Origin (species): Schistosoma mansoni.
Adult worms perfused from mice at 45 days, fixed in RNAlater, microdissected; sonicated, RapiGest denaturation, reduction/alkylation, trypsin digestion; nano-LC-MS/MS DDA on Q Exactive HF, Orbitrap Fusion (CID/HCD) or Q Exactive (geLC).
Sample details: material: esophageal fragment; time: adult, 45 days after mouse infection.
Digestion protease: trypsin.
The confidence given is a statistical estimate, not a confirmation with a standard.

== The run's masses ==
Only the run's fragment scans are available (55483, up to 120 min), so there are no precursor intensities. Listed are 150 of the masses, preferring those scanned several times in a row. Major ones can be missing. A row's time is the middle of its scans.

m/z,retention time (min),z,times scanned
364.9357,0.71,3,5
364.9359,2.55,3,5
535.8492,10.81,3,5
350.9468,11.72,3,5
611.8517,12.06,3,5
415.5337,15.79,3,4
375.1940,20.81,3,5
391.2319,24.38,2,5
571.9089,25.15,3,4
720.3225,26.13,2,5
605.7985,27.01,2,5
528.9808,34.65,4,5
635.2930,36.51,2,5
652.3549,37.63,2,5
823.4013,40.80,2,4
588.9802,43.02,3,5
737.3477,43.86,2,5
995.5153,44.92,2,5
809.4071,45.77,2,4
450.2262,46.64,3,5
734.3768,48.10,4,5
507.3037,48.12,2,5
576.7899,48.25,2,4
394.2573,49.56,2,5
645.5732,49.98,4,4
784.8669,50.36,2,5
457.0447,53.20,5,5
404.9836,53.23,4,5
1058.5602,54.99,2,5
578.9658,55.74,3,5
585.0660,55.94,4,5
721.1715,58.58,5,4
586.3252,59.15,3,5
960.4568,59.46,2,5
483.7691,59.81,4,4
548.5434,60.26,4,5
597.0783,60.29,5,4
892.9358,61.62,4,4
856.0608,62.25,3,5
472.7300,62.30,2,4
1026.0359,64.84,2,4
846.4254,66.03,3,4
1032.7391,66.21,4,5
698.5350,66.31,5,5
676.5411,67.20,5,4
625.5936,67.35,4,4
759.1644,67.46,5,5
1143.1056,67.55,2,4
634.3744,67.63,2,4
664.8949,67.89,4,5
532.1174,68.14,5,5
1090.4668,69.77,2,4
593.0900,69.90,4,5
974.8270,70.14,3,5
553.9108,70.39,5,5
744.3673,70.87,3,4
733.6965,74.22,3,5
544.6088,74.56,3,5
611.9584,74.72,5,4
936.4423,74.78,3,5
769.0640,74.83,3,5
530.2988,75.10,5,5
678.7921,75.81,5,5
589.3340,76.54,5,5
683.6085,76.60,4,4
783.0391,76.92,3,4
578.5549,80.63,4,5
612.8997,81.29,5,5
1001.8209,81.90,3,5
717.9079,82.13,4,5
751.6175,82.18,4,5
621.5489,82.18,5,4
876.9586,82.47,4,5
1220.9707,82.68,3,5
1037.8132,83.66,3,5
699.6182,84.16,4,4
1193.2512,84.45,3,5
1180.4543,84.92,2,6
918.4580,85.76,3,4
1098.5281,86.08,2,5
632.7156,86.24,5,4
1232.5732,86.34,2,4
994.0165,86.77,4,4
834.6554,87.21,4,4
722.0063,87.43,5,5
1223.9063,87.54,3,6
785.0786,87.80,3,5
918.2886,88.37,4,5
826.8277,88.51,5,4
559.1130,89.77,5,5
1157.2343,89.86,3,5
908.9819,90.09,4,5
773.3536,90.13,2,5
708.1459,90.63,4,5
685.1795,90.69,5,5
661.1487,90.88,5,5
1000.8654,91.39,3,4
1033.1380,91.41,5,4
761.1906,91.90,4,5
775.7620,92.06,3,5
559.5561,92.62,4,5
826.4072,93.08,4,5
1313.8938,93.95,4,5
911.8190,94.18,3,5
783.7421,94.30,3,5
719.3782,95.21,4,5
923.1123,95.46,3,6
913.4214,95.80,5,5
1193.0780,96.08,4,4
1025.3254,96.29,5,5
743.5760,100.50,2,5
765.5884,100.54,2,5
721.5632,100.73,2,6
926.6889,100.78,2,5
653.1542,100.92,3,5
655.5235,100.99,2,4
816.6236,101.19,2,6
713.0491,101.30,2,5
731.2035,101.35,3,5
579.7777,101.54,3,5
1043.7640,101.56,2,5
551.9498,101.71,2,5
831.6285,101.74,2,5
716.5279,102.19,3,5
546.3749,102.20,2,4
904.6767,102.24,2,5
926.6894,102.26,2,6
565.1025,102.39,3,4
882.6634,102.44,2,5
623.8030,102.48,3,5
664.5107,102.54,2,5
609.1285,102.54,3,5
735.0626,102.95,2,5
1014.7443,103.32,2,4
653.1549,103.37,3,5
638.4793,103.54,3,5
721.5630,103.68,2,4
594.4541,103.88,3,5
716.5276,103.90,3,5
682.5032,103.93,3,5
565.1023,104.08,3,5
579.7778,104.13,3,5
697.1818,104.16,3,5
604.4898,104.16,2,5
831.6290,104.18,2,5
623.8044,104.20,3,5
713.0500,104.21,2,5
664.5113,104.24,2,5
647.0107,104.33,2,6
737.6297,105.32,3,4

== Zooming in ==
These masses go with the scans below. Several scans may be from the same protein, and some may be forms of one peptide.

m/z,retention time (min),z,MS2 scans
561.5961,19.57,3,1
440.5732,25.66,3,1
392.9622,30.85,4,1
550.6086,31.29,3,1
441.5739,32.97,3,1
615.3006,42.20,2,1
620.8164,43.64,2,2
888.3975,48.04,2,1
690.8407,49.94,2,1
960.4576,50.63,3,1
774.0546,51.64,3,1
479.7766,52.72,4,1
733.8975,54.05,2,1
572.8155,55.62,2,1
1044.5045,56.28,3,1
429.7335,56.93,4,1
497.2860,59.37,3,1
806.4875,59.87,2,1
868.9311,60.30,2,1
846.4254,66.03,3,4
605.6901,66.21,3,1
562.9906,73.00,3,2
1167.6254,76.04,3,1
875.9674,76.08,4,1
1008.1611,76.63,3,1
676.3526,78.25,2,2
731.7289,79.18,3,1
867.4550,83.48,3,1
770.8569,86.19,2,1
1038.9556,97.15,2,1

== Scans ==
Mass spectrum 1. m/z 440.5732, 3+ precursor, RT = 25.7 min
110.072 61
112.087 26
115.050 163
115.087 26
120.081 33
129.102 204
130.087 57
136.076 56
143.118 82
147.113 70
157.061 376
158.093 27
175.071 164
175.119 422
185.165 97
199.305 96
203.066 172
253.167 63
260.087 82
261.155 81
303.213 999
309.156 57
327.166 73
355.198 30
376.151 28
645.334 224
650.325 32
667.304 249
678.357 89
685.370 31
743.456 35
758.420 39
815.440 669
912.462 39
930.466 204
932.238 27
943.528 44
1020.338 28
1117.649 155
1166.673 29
Fragment matches: 112.087 imm. R-NH3 | 136.076 imm. Y | 158.093 y1-NH3 | 175.071 a2 | 175.119 y1 | 203.066 b2 | 260.087 b3 | 303.213 y2 | 376.151 int(PYD) | 678.357 y5 | 1117.649 y9
Best match: SDGIIRPYDKR (firm)

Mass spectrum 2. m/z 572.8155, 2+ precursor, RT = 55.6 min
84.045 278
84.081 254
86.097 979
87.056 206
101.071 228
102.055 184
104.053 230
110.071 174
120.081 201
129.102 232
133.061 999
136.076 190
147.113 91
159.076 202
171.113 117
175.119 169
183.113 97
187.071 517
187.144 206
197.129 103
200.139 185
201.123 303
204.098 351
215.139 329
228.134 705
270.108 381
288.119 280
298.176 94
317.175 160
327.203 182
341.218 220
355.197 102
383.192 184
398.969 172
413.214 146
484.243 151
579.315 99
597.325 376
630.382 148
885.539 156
Fragment matches: 84.045 imm. E-H2O | 86.097 imm. L/I | 87.056 imm. N | 101.071 imm. Q | 102.055 imm. E | 133.061 y1 | 159.076 a2 | 171.113 int(VA) | 187.071 b2 | 187.144 int(TI-CO) | 197.129 int(TI-H2O) | 200.139 int(VQ-CO) | 204.098 y2 | 215.139 int(TI) | 228.134 int(VQ) | 270.108 b3-H2O | 288.119 b3 | 327.203 int(VQV) | 341.218 int(LVQ) | 383.192 b4-H2O | 413.214 y4-H2O | 484.243 b5-H2O | 597.325 b6-H2O
Best match: GETITLVQVAN (good)

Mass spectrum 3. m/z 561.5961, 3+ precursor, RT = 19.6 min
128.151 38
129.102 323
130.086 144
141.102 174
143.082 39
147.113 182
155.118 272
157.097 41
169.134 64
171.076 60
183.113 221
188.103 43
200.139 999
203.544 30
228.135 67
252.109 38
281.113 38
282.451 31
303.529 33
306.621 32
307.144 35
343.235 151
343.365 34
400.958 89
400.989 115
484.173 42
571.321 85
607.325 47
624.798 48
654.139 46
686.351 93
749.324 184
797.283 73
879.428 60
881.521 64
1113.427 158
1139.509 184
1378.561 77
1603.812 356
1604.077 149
Fragment matches: 129.102 y1-H2O | 130.086 y1-NH3 | 147.113 y1 | 200.139 a2 | 228.135 b2 | 343.235 y3 | 571.321 y5 | 686.351 y6 | 1139.509 y10
Best match: NISTQSDNHDNNPVK (good)

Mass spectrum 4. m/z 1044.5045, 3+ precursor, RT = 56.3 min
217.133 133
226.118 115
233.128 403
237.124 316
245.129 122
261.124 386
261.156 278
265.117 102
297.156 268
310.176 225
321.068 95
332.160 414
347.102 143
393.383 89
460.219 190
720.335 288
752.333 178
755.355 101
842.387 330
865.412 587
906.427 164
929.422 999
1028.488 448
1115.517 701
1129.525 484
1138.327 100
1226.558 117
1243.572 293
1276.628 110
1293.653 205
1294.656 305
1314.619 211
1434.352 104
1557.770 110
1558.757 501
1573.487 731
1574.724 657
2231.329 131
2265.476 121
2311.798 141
Fragment matches: 217.133 int(PF-CO) | 233.128 int(PY-CO) | 237.124 a2 | 245.129 int(PF) | 261.124 int(PY) | 265.117 b2 | 310.176 y2 | 332.160 int(APY) | 460.219 int(PYAQ) | 755.355 y6 | 842.387 y7 | 929.422 y8 | 1028.488 y9 | 1115.517 y10 | 1129.525 b10 | 1226.558 b11 | 1243.572 y11 | 1276.628 y23-NH3++ | 1314.619 y12 | 1557.770 b14 | 1574.724 y14
Best match: YTPSNTNTHLPFLAPYAQSVSSTNTEYK (good)

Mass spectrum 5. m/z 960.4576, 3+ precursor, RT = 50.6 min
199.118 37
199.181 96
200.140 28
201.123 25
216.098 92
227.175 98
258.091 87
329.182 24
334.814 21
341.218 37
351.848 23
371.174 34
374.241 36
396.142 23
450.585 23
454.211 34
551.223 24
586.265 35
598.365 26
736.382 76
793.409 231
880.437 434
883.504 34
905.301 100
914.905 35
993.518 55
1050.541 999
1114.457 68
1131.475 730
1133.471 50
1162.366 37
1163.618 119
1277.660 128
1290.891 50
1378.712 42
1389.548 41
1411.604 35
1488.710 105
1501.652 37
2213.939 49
Fragment matches: 199.181 a2 | 201.123 int(IS) | 216.098 int(TN) | 227.175 b2 | 258.091 int(PC[Carbamidomethyl]) | 329.182 int(LTN) | 371.174 int(PC[Carbamidomethyl]L) | 374.241 y3 | 586.265 b5 | 736.382 y7 | 793.409 y8 | 880.437 y9 | 993.518 y10 | 1050.541 y11 | 1114.457 b9-NH3 | 1131.475 b9 | 1163.618 y12 | 1277.660 y13 | 1378.712 y14 | 1501.652 b12
Best match: LLEDDRC[Carbamidomethyl]NDPC[Carbamidomethyl]LTNIGISGSSSTNLK (good)

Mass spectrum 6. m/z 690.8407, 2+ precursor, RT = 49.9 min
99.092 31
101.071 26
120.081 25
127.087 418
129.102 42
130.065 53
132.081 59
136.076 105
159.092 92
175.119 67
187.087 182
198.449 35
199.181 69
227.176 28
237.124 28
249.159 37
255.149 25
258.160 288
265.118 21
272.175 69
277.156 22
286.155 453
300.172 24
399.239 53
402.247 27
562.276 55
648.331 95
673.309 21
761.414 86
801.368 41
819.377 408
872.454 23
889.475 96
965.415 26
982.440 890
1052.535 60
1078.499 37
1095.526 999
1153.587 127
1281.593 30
Fragment matches: 101.071 imm. Q | 136.076 imm. Y | 159.092 imm. W | 175.119 y1 | 249.159 int(LY-CO) | 258.160 a2 | 272.175 int(WL-CO) | 277.156 int(LY) | 286.155 b2 | 300.172 int(WL) | 399.239 b3 | 402.247 y3 | 562.276 y4 | 673.309 y5-NH3 | 801.368 y6-H2O | 819.377 y6 | 965.415 y7-NH3 | 982.440 y7 | 1078.499 y8-NH3 | 1095.526 y8 | 1281.593 y9
Best match: VWLYEQC[Carbamidomethyl]NLR (firm)
Probably mixed in: IITYQIGSELSR [z=2] - 227.176 b2 | 648.331 y6 | 761.414 y7 | 889.475 y8 | 1052.535 y9 | 1153.587 y10

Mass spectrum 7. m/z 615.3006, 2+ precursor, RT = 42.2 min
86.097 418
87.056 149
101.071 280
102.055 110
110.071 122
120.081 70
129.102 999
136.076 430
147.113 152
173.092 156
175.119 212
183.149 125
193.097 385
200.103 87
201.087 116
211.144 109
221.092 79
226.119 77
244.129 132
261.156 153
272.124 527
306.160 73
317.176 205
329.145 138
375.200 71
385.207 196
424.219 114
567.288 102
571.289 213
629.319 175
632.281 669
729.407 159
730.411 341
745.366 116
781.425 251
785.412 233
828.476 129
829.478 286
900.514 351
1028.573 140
Fragment matches: 86.097 imm. L/I | 87.056 imm. N | 120.081 imm. F | 129.102 y1-H2O | 136.076 imm. Y | 147.113 y1 | 193.097 a2 | 221.092 b2 | 244.129 y2-NH3 | 261.156 y2 | 424.219 y3 | 571.289 y4 | 781.425 y6
Best match: GYNNPIFYNK (firm)

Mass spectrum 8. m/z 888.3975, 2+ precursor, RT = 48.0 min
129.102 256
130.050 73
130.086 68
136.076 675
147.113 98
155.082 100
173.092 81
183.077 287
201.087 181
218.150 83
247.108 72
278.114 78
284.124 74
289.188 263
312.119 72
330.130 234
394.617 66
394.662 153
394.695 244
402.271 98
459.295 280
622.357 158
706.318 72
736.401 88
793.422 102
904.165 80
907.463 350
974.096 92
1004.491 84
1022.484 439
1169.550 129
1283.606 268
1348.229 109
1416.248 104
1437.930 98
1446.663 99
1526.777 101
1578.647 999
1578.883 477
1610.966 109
Fragment matches: 129.102 y1-H2O | 130.086 y1-NH3 | 136.076 imm. Y | 147.113 y1 | 173.092 a2 | 183.077 b2-H2O | 201.087 b2 | 218.150 y2 | 278.114 int(YN) | 289.188 y3 | 312.119 b3-H2O | 330.130 b3 | 402.271 y4 | 459.295 y5 | 622.357 y6 | 736.401 y7 | 793.422 y8 | 907.463 y9 | 1022.484 y10 | 1169.550 y11 | 1283.606 y12 | 1446.663 y13
Best match: EAEYNFDNGNYGLAAK (firm)

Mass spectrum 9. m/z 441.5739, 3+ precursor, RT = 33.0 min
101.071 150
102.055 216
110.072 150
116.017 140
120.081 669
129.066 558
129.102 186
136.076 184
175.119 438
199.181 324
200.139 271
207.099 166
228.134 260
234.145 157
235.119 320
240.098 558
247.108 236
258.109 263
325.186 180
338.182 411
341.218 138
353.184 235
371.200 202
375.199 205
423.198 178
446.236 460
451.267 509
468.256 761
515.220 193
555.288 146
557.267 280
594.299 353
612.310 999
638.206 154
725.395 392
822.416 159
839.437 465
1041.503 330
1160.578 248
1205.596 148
Fragment matches: 101.071 imm. Q | 102.055 a1 | 110.072 imm. H | 129.102 y1-H2O | 200.139 int(IN-CO) | 228.134 int(IN) | 234.145 y2 | 235.119 int(PH) | 240.098 b2-H2O | 258.109 b2 | 341.218 int(IIN) | 353.184 b3-H2O | 371.200 y3 | 468.256 y4 | 555.288 y5 | 594.299 y6-H2O | 612.310 y6 | 725.395 y7 | 822.416 y8-NH3 | 839.437 y8
Best match: EQIINLGSPHSK (firm)

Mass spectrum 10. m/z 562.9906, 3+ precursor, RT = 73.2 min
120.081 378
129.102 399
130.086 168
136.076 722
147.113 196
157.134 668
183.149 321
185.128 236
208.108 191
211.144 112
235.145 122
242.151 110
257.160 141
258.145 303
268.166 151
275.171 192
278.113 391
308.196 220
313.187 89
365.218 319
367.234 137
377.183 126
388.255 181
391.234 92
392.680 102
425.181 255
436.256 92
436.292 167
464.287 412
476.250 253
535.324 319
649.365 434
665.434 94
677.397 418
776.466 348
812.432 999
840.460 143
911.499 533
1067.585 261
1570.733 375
Fragment matches: 120.081 imm. F | 129.102 y1-H2O | 130.086 y1-NH3 | 136.076 imm. Y | 147.113 y1 | 157.134 a2 | 183.149 int(PI-CO) | 185.128 b2 | 211.144 int(PI) | 242.151 int(IQ) | 257.160 y2-H2O | 258.145 y2-NH3 | 268.166 y4++ | 275.171 y2 | 278.113 int(YN) | 308.196 int(PPI) | 313.187 b3 | 365.218 int(PPIG) | 367.234 int(PIGV) | 377.183 int(VYN) | 388.255 y3 | 425.181 int(YNF) | 436.256 int(IQPP) | 464.287 int(PPIGV) | 476.250 int(VVYN) | 535.324 y4 | 649.365 y5 | 677.397 b7 | 776.466 b8 | 812.432 y6 | 911.499 y7 | 1067.585 y9
Best match: AIQPPIGVVYNFLQK (firm)

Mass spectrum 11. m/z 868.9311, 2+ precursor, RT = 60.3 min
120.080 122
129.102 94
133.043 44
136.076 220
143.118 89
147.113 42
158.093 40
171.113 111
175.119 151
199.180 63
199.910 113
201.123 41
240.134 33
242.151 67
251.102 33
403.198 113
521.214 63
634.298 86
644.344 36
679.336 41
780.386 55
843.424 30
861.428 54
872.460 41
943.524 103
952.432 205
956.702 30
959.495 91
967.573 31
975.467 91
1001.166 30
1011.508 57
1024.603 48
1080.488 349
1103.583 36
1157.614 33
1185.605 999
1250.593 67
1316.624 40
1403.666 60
Fragment matches: 133.043 imm. C(cam) | 136.076 imm. Y | 143.118 a2 | 158.093 y1-NH3 | 171.113 b2 | 175.119 y1 | 251.102 int(YS) | 403.198 b4-H2O | 521.214 y4 | 634.298 y5 | 861.428 y7 | 975.467 y8 | 1185.605 y10 | 1403.666 y12
Best match: AVYSMPLNNIIGC[Carbamidomethyl]ER (firm)
Probably mixed in: LIEKDLIAAGLSEGIGAGDTATTGSSR [z=3] - 679.336 y7 | 780.386 y8 | 952.432 y10 | 1024.603 b10 | 1080.488 y12 | 1250.593 y14

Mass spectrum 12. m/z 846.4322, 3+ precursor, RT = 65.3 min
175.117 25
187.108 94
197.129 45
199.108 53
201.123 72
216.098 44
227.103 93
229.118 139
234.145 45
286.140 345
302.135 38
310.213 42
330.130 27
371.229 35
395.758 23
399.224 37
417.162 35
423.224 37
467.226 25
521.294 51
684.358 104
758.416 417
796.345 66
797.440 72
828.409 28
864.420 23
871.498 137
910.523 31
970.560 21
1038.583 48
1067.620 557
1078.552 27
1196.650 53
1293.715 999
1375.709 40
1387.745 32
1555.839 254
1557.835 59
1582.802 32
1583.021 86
Fragment matches: 187.108 b2 | 234.145 y2 | 302.135 b3 | 399.224 y7++ | 417.162 b4 | 521.294 y5 | 684.358 y6 | 797.440 y7 | 910.523 y8 | 1038.583 y10 | 1387.745 y13 | 1555.839 y15
Best match: SVDDVETVHPATFTGALLYSSLSK (good)
Probably mixed in: DLGLPEPVLPQASSIR [z=2] - 229.118 b2 | 286.140 b3 | 758.416 y7 | 871.498 y8 | 1067.620 y10 | 1293.715 y12

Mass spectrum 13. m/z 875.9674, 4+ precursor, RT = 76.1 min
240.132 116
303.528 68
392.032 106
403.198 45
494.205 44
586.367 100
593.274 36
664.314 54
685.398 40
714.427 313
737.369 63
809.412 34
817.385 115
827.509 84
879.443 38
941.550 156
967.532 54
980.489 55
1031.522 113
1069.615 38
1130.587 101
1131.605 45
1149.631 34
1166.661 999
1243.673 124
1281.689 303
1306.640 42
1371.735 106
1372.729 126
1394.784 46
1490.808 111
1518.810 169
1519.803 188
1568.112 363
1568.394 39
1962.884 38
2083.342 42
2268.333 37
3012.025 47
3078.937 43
Fragment matches: 240.132 int(PAA) | 403.198 int(PAAY) | 586.367 y5 | 685.398 b6 | 714.427 y6 | 827.509 y7 | 941.550 y8 | 967.532 b9 | 1069.615 y9 | 1130.587 b10 | 1149.631 y10-NH3 | 1166.661 y10 | 1243.673 b11 | 1281.689 y11 | 1371.735 b12 | 1372.729 b12 iso1 | 1394.784 y12 | 1490.808 a13 | 1518.810 b13 | 1519.803 b13 iso1
Best match: VIQSTRPNAYLQFPAAYWIDPQNIQAQLVR (good)

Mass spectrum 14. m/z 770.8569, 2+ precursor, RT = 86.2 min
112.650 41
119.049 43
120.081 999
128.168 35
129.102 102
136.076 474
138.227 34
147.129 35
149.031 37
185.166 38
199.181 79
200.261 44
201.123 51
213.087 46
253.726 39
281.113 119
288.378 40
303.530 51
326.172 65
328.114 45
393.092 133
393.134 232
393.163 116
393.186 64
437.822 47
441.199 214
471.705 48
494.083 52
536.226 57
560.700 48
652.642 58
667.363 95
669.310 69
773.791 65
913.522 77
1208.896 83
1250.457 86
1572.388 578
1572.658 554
Fragment matches: 120.081 imm. F | 136.076 imm. Y | 199.181 a2 | 281.113 y2 | 326.172 int(LDP) | 328.114 int(DPD) | 441.199 int(LDPD) | 667.363 b6
Best match: LLDPDIDLSDYFD (tentative)

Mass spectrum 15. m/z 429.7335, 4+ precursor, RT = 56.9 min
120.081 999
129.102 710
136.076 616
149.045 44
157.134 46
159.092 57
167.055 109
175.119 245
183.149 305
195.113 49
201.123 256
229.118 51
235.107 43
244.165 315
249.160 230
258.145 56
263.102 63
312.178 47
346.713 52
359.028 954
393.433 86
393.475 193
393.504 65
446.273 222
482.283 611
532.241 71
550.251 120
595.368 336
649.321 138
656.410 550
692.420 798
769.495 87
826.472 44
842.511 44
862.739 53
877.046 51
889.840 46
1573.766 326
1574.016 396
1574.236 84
Fragment matches: 120.081 imm. F | 136.076 imm. Y | 175.119 y1 | 201.123 int(EV-CO) | 229.118 int(EV) | 235.107 int(FD-CO) | 258.145 b2 | 263.102 int(FD) | 312.178 y2 | 346.713 y6++ | 482.283 y4 | 532.241 b4-H2O | 550.251 b4 | 595.368 y5 | 649.321 b5 | 692.420 y6
Best match: KEYEVFDLPLGLHR (firm)

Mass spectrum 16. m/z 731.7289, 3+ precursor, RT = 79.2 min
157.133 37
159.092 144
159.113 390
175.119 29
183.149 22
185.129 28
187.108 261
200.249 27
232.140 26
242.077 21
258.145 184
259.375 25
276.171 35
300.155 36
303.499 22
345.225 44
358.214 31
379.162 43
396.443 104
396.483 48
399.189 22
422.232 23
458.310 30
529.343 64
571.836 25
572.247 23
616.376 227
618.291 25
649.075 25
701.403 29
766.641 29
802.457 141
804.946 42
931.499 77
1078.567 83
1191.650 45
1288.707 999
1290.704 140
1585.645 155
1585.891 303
Fragment matches: 157.133 int(AL-CO) | 159.092 imm. W | 159.113 a2 | 175.119 y1 | 185.129 int(AL) | 187.108 b2 | 232.140 y2 | 258.145 b3 | 276.171 int(FK) | 300.155 int(ALD) | 345.225 y3 | 358.214 int(PLF) | 458.310 y4 | 529.343 y5 | 616.376 y6 | 802.457 y7 | 931.499 y8 | 1078.567 y9 | 1191.650 y10 | 1288.707 y11
Best match: SVALDSGFKPLFEWSAIIGR (firm)

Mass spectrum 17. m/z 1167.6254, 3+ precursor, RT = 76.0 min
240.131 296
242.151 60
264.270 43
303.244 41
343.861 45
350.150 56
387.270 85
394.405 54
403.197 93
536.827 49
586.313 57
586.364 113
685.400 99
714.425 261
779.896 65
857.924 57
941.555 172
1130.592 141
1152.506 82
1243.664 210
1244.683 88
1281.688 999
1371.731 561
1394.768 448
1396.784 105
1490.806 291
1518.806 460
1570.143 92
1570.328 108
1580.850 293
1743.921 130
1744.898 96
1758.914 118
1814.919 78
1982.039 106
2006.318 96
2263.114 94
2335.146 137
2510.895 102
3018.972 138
Same neutral mass as scan 13, at another charge and at about the same time. Shared peaks include that scan's b11, b12, b13, y5, y6, y8, y11 and y12.
Fragment matches: 240.131 int(PAA) | 242.151 int(IQ) | 350.150 int(YW) | 387.270 y3 | 403.197 int(PAAY) | 586.364 y5 | 685.400 b6 | 714.425 y6 | 941.555 y8 | 1130.592 b10 | 1243.664 b11 | 1281.688 y11 | 1371.731 b12 | 1394.768 y12 | 1490.806 a13 | 1518.806 b13 | 1580.850 y13 | 1743.921 y14
Best match: VIQSTRPNAYLQFPAAYWIDPQNIQAQLVR (firm)

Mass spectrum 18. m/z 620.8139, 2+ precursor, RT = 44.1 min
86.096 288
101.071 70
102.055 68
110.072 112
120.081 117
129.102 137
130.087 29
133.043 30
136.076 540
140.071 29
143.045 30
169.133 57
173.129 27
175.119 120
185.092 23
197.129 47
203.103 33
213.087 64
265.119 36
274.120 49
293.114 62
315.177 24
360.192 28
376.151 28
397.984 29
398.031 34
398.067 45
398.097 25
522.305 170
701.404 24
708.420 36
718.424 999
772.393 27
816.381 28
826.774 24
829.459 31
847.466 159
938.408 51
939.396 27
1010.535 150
Fragment matches: 86.096 imm. L/I | 102.055 a1 | 136.076 imm. Y | 169.133 int(PV-CO) | 175.119 y1 | 197.129 int(PV) | 203.103 a2 | 213.087 b2-H2O | 265.119 int(TY) | 293.114 int(YE) | 360.192 int(PVY) | 376.151 b3-H2O | 522.305 y4 | 701.404 y6-NH3 | 718.424 y6 | 829.459 y7-H2O | 847.466 y7 | 1010.535 y8
Best match: ETYEPVYLAR (firm)

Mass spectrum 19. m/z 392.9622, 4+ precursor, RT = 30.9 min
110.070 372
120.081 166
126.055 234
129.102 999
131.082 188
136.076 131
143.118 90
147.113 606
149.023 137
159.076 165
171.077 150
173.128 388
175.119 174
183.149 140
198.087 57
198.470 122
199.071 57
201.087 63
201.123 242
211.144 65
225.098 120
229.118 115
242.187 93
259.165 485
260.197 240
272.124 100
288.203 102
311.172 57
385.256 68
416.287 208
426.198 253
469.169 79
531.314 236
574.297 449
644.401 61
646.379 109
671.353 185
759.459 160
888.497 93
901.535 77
Fragment matches: 110.070 imm. H | 129.102 y1-H2O | 147.113 y1 | 198.087 b2-H2O | 199.071 b2-NH3 | 242.187 y2-H2O | 260.197 y2 | 272.124 int(DGV) | 311.172 b3-H2O | 416.287 y4 | 426.198 b4-H2O | 469.169 int(DSHE) | 531.314 y5 | 644.401 y6 | 901.535 y8
Best match: QSLDSHEKIDGVIK (good)

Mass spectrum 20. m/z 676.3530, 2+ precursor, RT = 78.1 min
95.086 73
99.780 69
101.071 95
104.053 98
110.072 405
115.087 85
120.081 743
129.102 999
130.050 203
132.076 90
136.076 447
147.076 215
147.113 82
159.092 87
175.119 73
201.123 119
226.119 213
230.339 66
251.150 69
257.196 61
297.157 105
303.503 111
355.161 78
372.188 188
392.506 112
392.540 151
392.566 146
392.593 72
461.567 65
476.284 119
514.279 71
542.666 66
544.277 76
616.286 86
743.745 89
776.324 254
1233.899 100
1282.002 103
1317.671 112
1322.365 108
Fragment matches: none made
Best match: no peptide assigned

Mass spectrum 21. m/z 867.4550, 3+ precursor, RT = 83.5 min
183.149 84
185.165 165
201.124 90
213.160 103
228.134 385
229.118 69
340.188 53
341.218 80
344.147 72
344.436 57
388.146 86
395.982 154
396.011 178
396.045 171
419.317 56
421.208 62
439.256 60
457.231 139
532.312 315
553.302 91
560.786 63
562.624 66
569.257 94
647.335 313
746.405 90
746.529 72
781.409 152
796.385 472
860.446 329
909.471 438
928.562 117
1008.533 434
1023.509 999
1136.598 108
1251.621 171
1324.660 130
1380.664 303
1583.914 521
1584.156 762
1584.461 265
Fragment matches: 185.165 int(LV-CO) | 201.124 int(ID-CO) | 213.160 int(LV) | 228.134 b2 | 229.118 int(ID) | 340.188 int(PEL) | 341.218 b3 | 344.147 int(VED) | 388.146 int(DSNA) | 439.256 int(PELV) | 457.231 int(LVED) | 532.312 y5 | 647.335 y6 | 746.405 y7 | 796.385 b7 | 860.446 y8 | 909.471 b8 | 1008.533 b9 | 1023.509 y9 | 1136.598 y10 | 1251.621 y11 | 1380.664 y12
Best match: VQIDNPELVLVEDIYNVDSNAIK (firm)

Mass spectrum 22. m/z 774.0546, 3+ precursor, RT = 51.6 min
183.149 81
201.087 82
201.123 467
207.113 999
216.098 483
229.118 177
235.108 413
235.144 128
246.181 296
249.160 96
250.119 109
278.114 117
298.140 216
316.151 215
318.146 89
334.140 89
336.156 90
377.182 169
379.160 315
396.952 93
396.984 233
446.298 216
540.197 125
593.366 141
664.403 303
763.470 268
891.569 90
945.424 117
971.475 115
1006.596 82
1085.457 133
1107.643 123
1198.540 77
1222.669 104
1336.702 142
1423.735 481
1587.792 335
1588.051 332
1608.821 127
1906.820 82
Fragment matches: 201.123 int(SI) | 207.113 a2 | 216.098 int(TN) | 235.108 b2 | 246.181 y2 | 250.119 int(NY-CO) | 278.114 int(NY) | 318.146 b3-H2O | 336.156 b3 | 377.182 int(NYV) | 379.160 int(YTN) | 446.298 y4 | 593.366 y5 | 664.403 y6 | 763.470 y7 | 891.569 y8 | 1006.596 y9 | 1107.643 y10 | 1222.669 y11 | 1336.702 y12 | 1423.735 y13 | 1608.821 y15
Best match: AYTNYVNASNDTDKVAFSIVK (firm)

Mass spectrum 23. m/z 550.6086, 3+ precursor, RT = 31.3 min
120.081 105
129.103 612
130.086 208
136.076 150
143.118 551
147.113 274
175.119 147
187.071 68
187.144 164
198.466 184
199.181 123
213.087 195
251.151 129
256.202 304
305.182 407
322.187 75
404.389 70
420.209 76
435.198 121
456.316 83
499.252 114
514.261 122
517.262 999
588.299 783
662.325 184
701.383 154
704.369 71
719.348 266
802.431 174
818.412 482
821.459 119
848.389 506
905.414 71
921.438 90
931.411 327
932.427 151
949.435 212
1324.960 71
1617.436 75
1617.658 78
Fragment matches: 129.103 y1-H2O | 130.086 y1-NH3 | 136.076 imm. Y | 147.113 y1 | 187.071 int(GE) | 213.087 int(PD) | 305.182 y3 | 420.209 y4 | 435.198 b3 | 499.252 y5-H2O | 517.262 y5 | 588.299 y6 | 662.325 b5 | 701.383 y7 | 719.348 b6 | 802.431 y8 | 848.389 b7 | 921.438 a8 | 949.435 b8
Best match: YRDINGETIAPDTGK (firm)

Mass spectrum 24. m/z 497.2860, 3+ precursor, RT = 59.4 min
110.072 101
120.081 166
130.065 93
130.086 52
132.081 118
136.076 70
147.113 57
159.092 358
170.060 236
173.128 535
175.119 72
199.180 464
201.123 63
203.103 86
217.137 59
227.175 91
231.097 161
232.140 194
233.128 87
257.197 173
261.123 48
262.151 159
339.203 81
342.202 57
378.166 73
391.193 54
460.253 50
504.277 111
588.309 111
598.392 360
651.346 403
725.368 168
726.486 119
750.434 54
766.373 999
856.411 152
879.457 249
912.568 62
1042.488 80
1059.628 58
Fragment matches: 120.081 imm. F | 130.086 y1-NH3 | 147.113 y1 | 159.092 imm. W | 173.128 a2 | 201.123 b2 | 339.203 int(PIQ) | 378.166 int(TEF) | 598.392 y5 | 726.486 y6 | 912.568 y7 | 1059.628 y8
Best match: SLTEFWKPIQLK (firm)
Probably mixed in: WPYWMHQLDGR [z=3] - 175.119 y1 | 232.140 y2 | 460.253 y4 | 588.309 y5 | 725.368 y6 | 856.411 y7 | 1042.488 y8

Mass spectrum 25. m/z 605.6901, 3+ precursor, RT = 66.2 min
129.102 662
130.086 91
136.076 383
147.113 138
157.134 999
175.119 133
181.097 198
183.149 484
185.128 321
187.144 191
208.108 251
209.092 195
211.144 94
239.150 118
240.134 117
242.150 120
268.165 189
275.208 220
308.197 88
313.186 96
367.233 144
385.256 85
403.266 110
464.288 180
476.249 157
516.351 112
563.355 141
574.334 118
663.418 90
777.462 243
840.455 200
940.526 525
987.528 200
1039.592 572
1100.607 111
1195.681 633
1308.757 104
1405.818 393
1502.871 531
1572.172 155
Relative to scan 10, this peptide measures about 128.10 Da heavier. Shared peaks include that scan's b2, b3 and y1. Moved by the same mass: that scan's y2 to 403.266 (y3 here), y3 to 516.351 (y4 here), y4 to 663.418 (y5 here), y5 to 777.462 (y6 here), y6 to 940.526 (y7 here).
Fragment matches: 129.102 y1-H2O | 130.086 y1-NH3 | 136.076 imm. Y | 147.113 y1 | 157.134 a2 | 183.149 int(PI-CO) | 185.128 b2 | 211.144 int(PI) | 242.150 int(IQ) | 268.165 int(PIG) | 275.208 y2 | 308.197 int(PPI) | 313.186 b3 | 367.233 int(PIGV) | 385.256 y3-H2O | 403.266 y3 | 464.288 int(PPIGV) | 476.249 int(VVYN) | 516.351 y4 | 563.355 int(PPIGVV) | 663.418 y5 | 777.462 y6 | 940.526 y7 | 1039.592 y8 | 1195.681 y10 | 1308.757 y11 | 1405.818 y12 | 1502.871 y13
Best match: AIQPPIGVVYNFLQKK (firm)

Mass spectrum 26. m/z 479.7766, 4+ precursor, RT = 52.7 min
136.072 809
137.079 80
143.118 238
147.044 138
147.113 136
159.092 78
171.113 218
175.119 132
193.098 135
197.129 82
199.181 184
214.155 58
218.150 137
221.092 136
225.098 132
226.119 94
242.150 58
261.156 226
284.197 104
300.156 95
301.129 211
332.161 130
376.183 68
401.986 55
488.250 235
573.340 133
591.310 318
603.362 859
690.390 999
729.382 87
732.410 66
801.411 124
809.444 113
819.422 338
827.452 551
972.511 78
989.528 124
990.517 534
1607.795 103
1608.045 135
Fragment matches: 147.113 y1 | 261.156 y2 | 284.197 int(LGL) | 300.156 int(GLE) | 332.161 int(SPF) | 376.183 y3 | 573.340 b5 | 591.310 y5 | 801.411 y7-H2O | 819.422 y7 | 989.528 y9
Best match: IKSPFIQLGLEVSKDNK (firm)

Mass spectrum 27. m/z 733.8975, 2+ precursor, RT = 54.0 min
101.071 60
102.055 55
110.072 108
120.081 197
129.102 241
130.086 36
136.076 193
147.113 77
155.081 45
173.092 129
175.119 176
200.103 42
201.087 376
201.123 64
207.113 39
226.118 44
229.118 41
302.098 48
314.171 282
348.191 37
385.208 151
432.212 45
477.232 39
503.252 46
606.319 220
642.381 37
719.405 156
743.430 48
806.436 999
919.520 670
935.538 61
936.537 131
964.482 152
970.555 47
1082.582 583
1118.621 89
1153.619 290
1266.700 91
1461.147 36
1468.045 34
Fragment matches: 102.055 imm. E | 136.076 imm. Y | 173.092 a2 | 175.119 y1 | 201.087 b2 | 201.123 int(IS) | 314.171 b3 | 348.191 int(LAY) | 385.208 b4 | 477.232 int(ELAY) | 606.319 y6 | 719.405 y7 | 806.436 y8 | 919.520 y9 | 1082.582 y10 | 1153.619 y11 | 1266.700 y12
Best match: AELAYISITSSGVR (firm)

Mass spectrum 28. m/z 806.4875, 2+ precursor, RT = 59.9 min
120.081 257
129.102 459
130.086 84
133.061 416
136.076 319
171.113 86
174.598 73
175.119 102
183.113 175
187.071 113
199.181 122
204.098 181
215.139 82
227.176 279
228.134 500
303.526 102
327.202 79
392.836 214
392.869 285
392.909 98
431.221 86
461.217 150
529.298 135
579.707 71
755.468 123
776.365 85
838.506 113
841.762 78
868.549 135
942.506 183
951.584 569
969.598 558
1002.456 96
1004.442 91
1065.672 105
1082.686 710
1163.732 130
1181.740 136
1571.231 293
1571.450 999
Compared with scan 2, this peptide measures about 467.34 Da heavier. Shared peaks include that scan's y1 and y2. Shifted by that mass: scan 2's b3 to 755.468 (b7 here).
Fragment matches: 133.061 y1 | 171.113 int(VA) | 187.071 y2-NH3 | 199.181 a2 | 204.098 y2 | 215.139 int(TI) | 227.176 b2 | 228.134 int(VQ) | 327.202 int(VQV) | 431.221 y4 | 755.468 b7 | 868.549 b8 | 951.584 b9-H2O | 969.598 b9 | 1082.686 b10 | 1163.732 b11-H2O | 1181.740 b11
Best match: ILLKGETITLVQVAN (firm)

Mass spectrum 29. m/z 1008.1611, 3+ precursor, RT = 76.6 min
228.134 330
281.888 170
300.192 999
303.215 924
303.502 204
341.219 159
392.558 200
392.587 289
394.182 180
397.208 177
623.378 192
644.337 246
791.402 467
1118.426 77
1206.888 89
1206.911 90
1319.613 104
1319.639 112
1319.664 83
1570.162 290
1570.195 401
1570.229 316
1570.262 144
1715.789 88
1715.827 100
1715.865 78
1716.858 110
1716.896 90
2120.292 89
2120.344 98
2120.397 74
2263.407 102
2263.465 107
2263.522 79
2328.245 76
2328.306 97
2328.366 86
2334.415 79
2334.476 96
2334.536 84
Fragment matches: 300.192 b3 | 303.215 y2 | 341.219 int(ILN) | 397.208 int(PVAE) | 623.378 b6-NH3 | 644.337 y5 | 791.402 y6 | 1319.639 y10 | 1715.827 y14
Best match: SVILNLYTC[Carbamidomethyl]DQPVAEWLNDFPEDKR (good)

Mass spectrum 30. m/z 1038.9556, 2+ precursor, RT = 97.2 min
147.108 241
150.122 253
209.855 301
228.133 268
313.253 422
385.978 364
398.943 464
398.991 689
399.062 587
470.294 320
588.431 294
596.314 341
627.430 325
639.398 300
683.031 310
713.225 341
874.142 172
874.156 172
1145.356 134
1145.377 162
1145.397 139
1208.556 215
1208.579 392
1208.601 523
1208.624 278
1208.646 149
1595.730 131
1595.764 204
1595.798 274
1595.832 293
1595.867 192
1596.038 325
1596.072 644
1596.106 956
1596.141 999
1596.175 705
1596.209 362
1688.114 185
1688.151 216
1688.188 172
Fragment matches: none made
Best match: not identified

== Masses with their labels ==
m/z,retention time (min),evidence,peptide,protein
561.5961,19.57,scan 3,NISTQSDNHDNNPVK,"VPS13C protein, putative (A0A5K4EB16)"
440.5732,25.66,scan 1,SDGIIRPYDKR,"VPS13C protein, putative (A0A5K4EB16)"
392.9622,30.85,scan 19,QSLDSHEKIDGVIK,Protein kinase domain-containing protein (A0A3Q0KTA0)
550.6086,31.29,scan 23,YRDINGETIAPDTGK,Protein kinase domain-containing protein (A0A3Q0KTA0)
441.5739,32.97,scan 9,EQIINLGSPHSK,Protein kinase domain-containing protein (A0A3Q0KTA0)
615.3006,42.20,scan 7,GYNNPIFYNK,Amine oxidase (A0A3Q0KSH7)
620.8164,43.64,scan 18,ETYEPVYLAR,"VPS13C protein, putative (A0A5K4EB16)"
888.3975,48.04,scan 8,EAEYNFDNGNYGLAAK,Vacuolar protein sorting-associated protein 18 homolog (A0A3Q0KNL0)
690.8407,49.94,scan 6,VWLYEQC[Carbamidomethyl]NLR,Small nuclear ribonucleoprotein E (A0A3Q0KUZ7)
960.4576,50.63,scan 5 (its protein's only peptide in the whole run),LLEDDRC[Carbamidomethyl]NDPC[Carbamidomethyl]LTNIGISGSSSTNLK,NEDD8-activating enzyme E1 regulatory subunit (G4VLR7) (rests on one peptide)
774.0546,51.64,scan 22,AYTNYVNASNDTDKVAFSIVK,"VPS13C protein, putative (A0A5K4EB16)"
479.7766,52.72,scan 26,IKSPFIQLGLEVSKDNK,Protein kinase domain-containing protein (A0A3Q0KTA0)
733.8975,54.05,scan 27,AELAYISITSSGVR,"VPS13C protein, putative (A0A5K4EB16)"
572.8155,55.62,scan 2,GETITLVQVAN,Small nuclear ribonucleoprotein E (A0A3Q0KUZ7)
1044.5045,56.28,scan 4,YTPSNTNTHLPFLAPYAQSVSSTNTEYK,"VPS13C protein, putative (A0A5K4EB16)"
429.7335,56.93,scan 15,KEYEVFDLPLGLHR,"VPS13C protein, putative (A0A5K4EB16)"
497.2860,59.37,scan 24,SLTEFWKPIQLK,"VPS13C protein, putative (A0A5K4EB16)"
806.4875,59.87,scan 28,ILLKGETITLVQVAN,Small nuclear ribonucleoprotein E (A0A3Q0KUZ7)
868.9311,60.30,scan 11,AVYSMPLNNIIGC[Carbamidomethyl]ER,Vacuolar protein sorting-associated protein 18 homolog (A0A3Q0KNL0)
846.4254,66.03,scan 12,SVDDVETVHPATFTGALLYSSLSK,"VPS13C protein, putative (A0A5K4EB16)"
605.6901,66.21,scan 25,AIQPPIGVVYNFLQKK,Small nuclear ribonucleoprotein E (A0A3Q0KUZ7)
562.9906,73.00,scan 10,AIQPPIGVVYNFLQK,Small nuclear ribonucleoprotein E (A0A3Q0KUZ7)
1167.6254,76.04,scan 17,VIQSTRPNAYLQFPAAYWIDPQNIQAQLVR,Protein kinase domain-containing protein (A0A3Q0KTA0)
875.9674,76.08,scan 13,VIQSTRPNAYLQFPAAYWIDPQNIQAQLVR,Protein kinase domain-containing protein (A0A3Q0KTA0)
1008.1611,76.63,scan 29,SVILNLYTC[Carbamidomethyl]DQPVAEWLNDFPEDKR,"VPS13C protein, putative (A0A5K4EB16)"
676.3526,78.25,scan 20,unknown,-
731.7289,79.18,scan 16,SVALDSGFKPLFEWSAIIGR,"VPS13C protein, putative (A0A5K4EB16)"
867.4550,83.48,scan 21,VQIDNPELVLVEDIYNVDSNAIK,"VPS13C protein, putative (A0A5K4EB16)"
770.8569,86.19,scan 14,LLDPDIDLSDYFD (uncertain),"Amine oxidase (A0A3Q0KSH7), if the peptide is right"
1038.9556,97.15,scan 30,unknown,-

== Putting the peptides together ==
- Scans 1, 3, 4, 12, 15, 16, 18, 21, 22, 24, 27 and 29: 12 peptides of VPS13C protein, putative (A0A5K4EB16). These scans cover residues 1064-1073, 1569-1583, 1594-1618, 1775-1797, 1921-1932, 2385-2412, 2586-2599, 2628-2651, 3093-3106, 3130-3150, 3226-3245 and 3600-3610 of its 3733 residues.
- Scans 2, 6, 10, 25 and 28: 5 peptides of Small nuclear ribonucleoprotein E (A0A3Q0KUZ7). These scans cover residues 11-26, 31-40 and 75-89 of its 89 residues.
- Scans 8 and 11: 2 peptides of Vacuolar protein sorting-associated protein 18 homolog (A0A3Q0KNL0). These scans cover residues 446-460 and 523-538 of its 1253 residues.
- Scans 9, 13, 17, 19, 23 and 26: 5 peptides of Protein kinase domain-containing protein (A0A3Q0KTA0). These scans cover residues 115-129, 163-176, 256-302 and 348-359 of its 523 residues.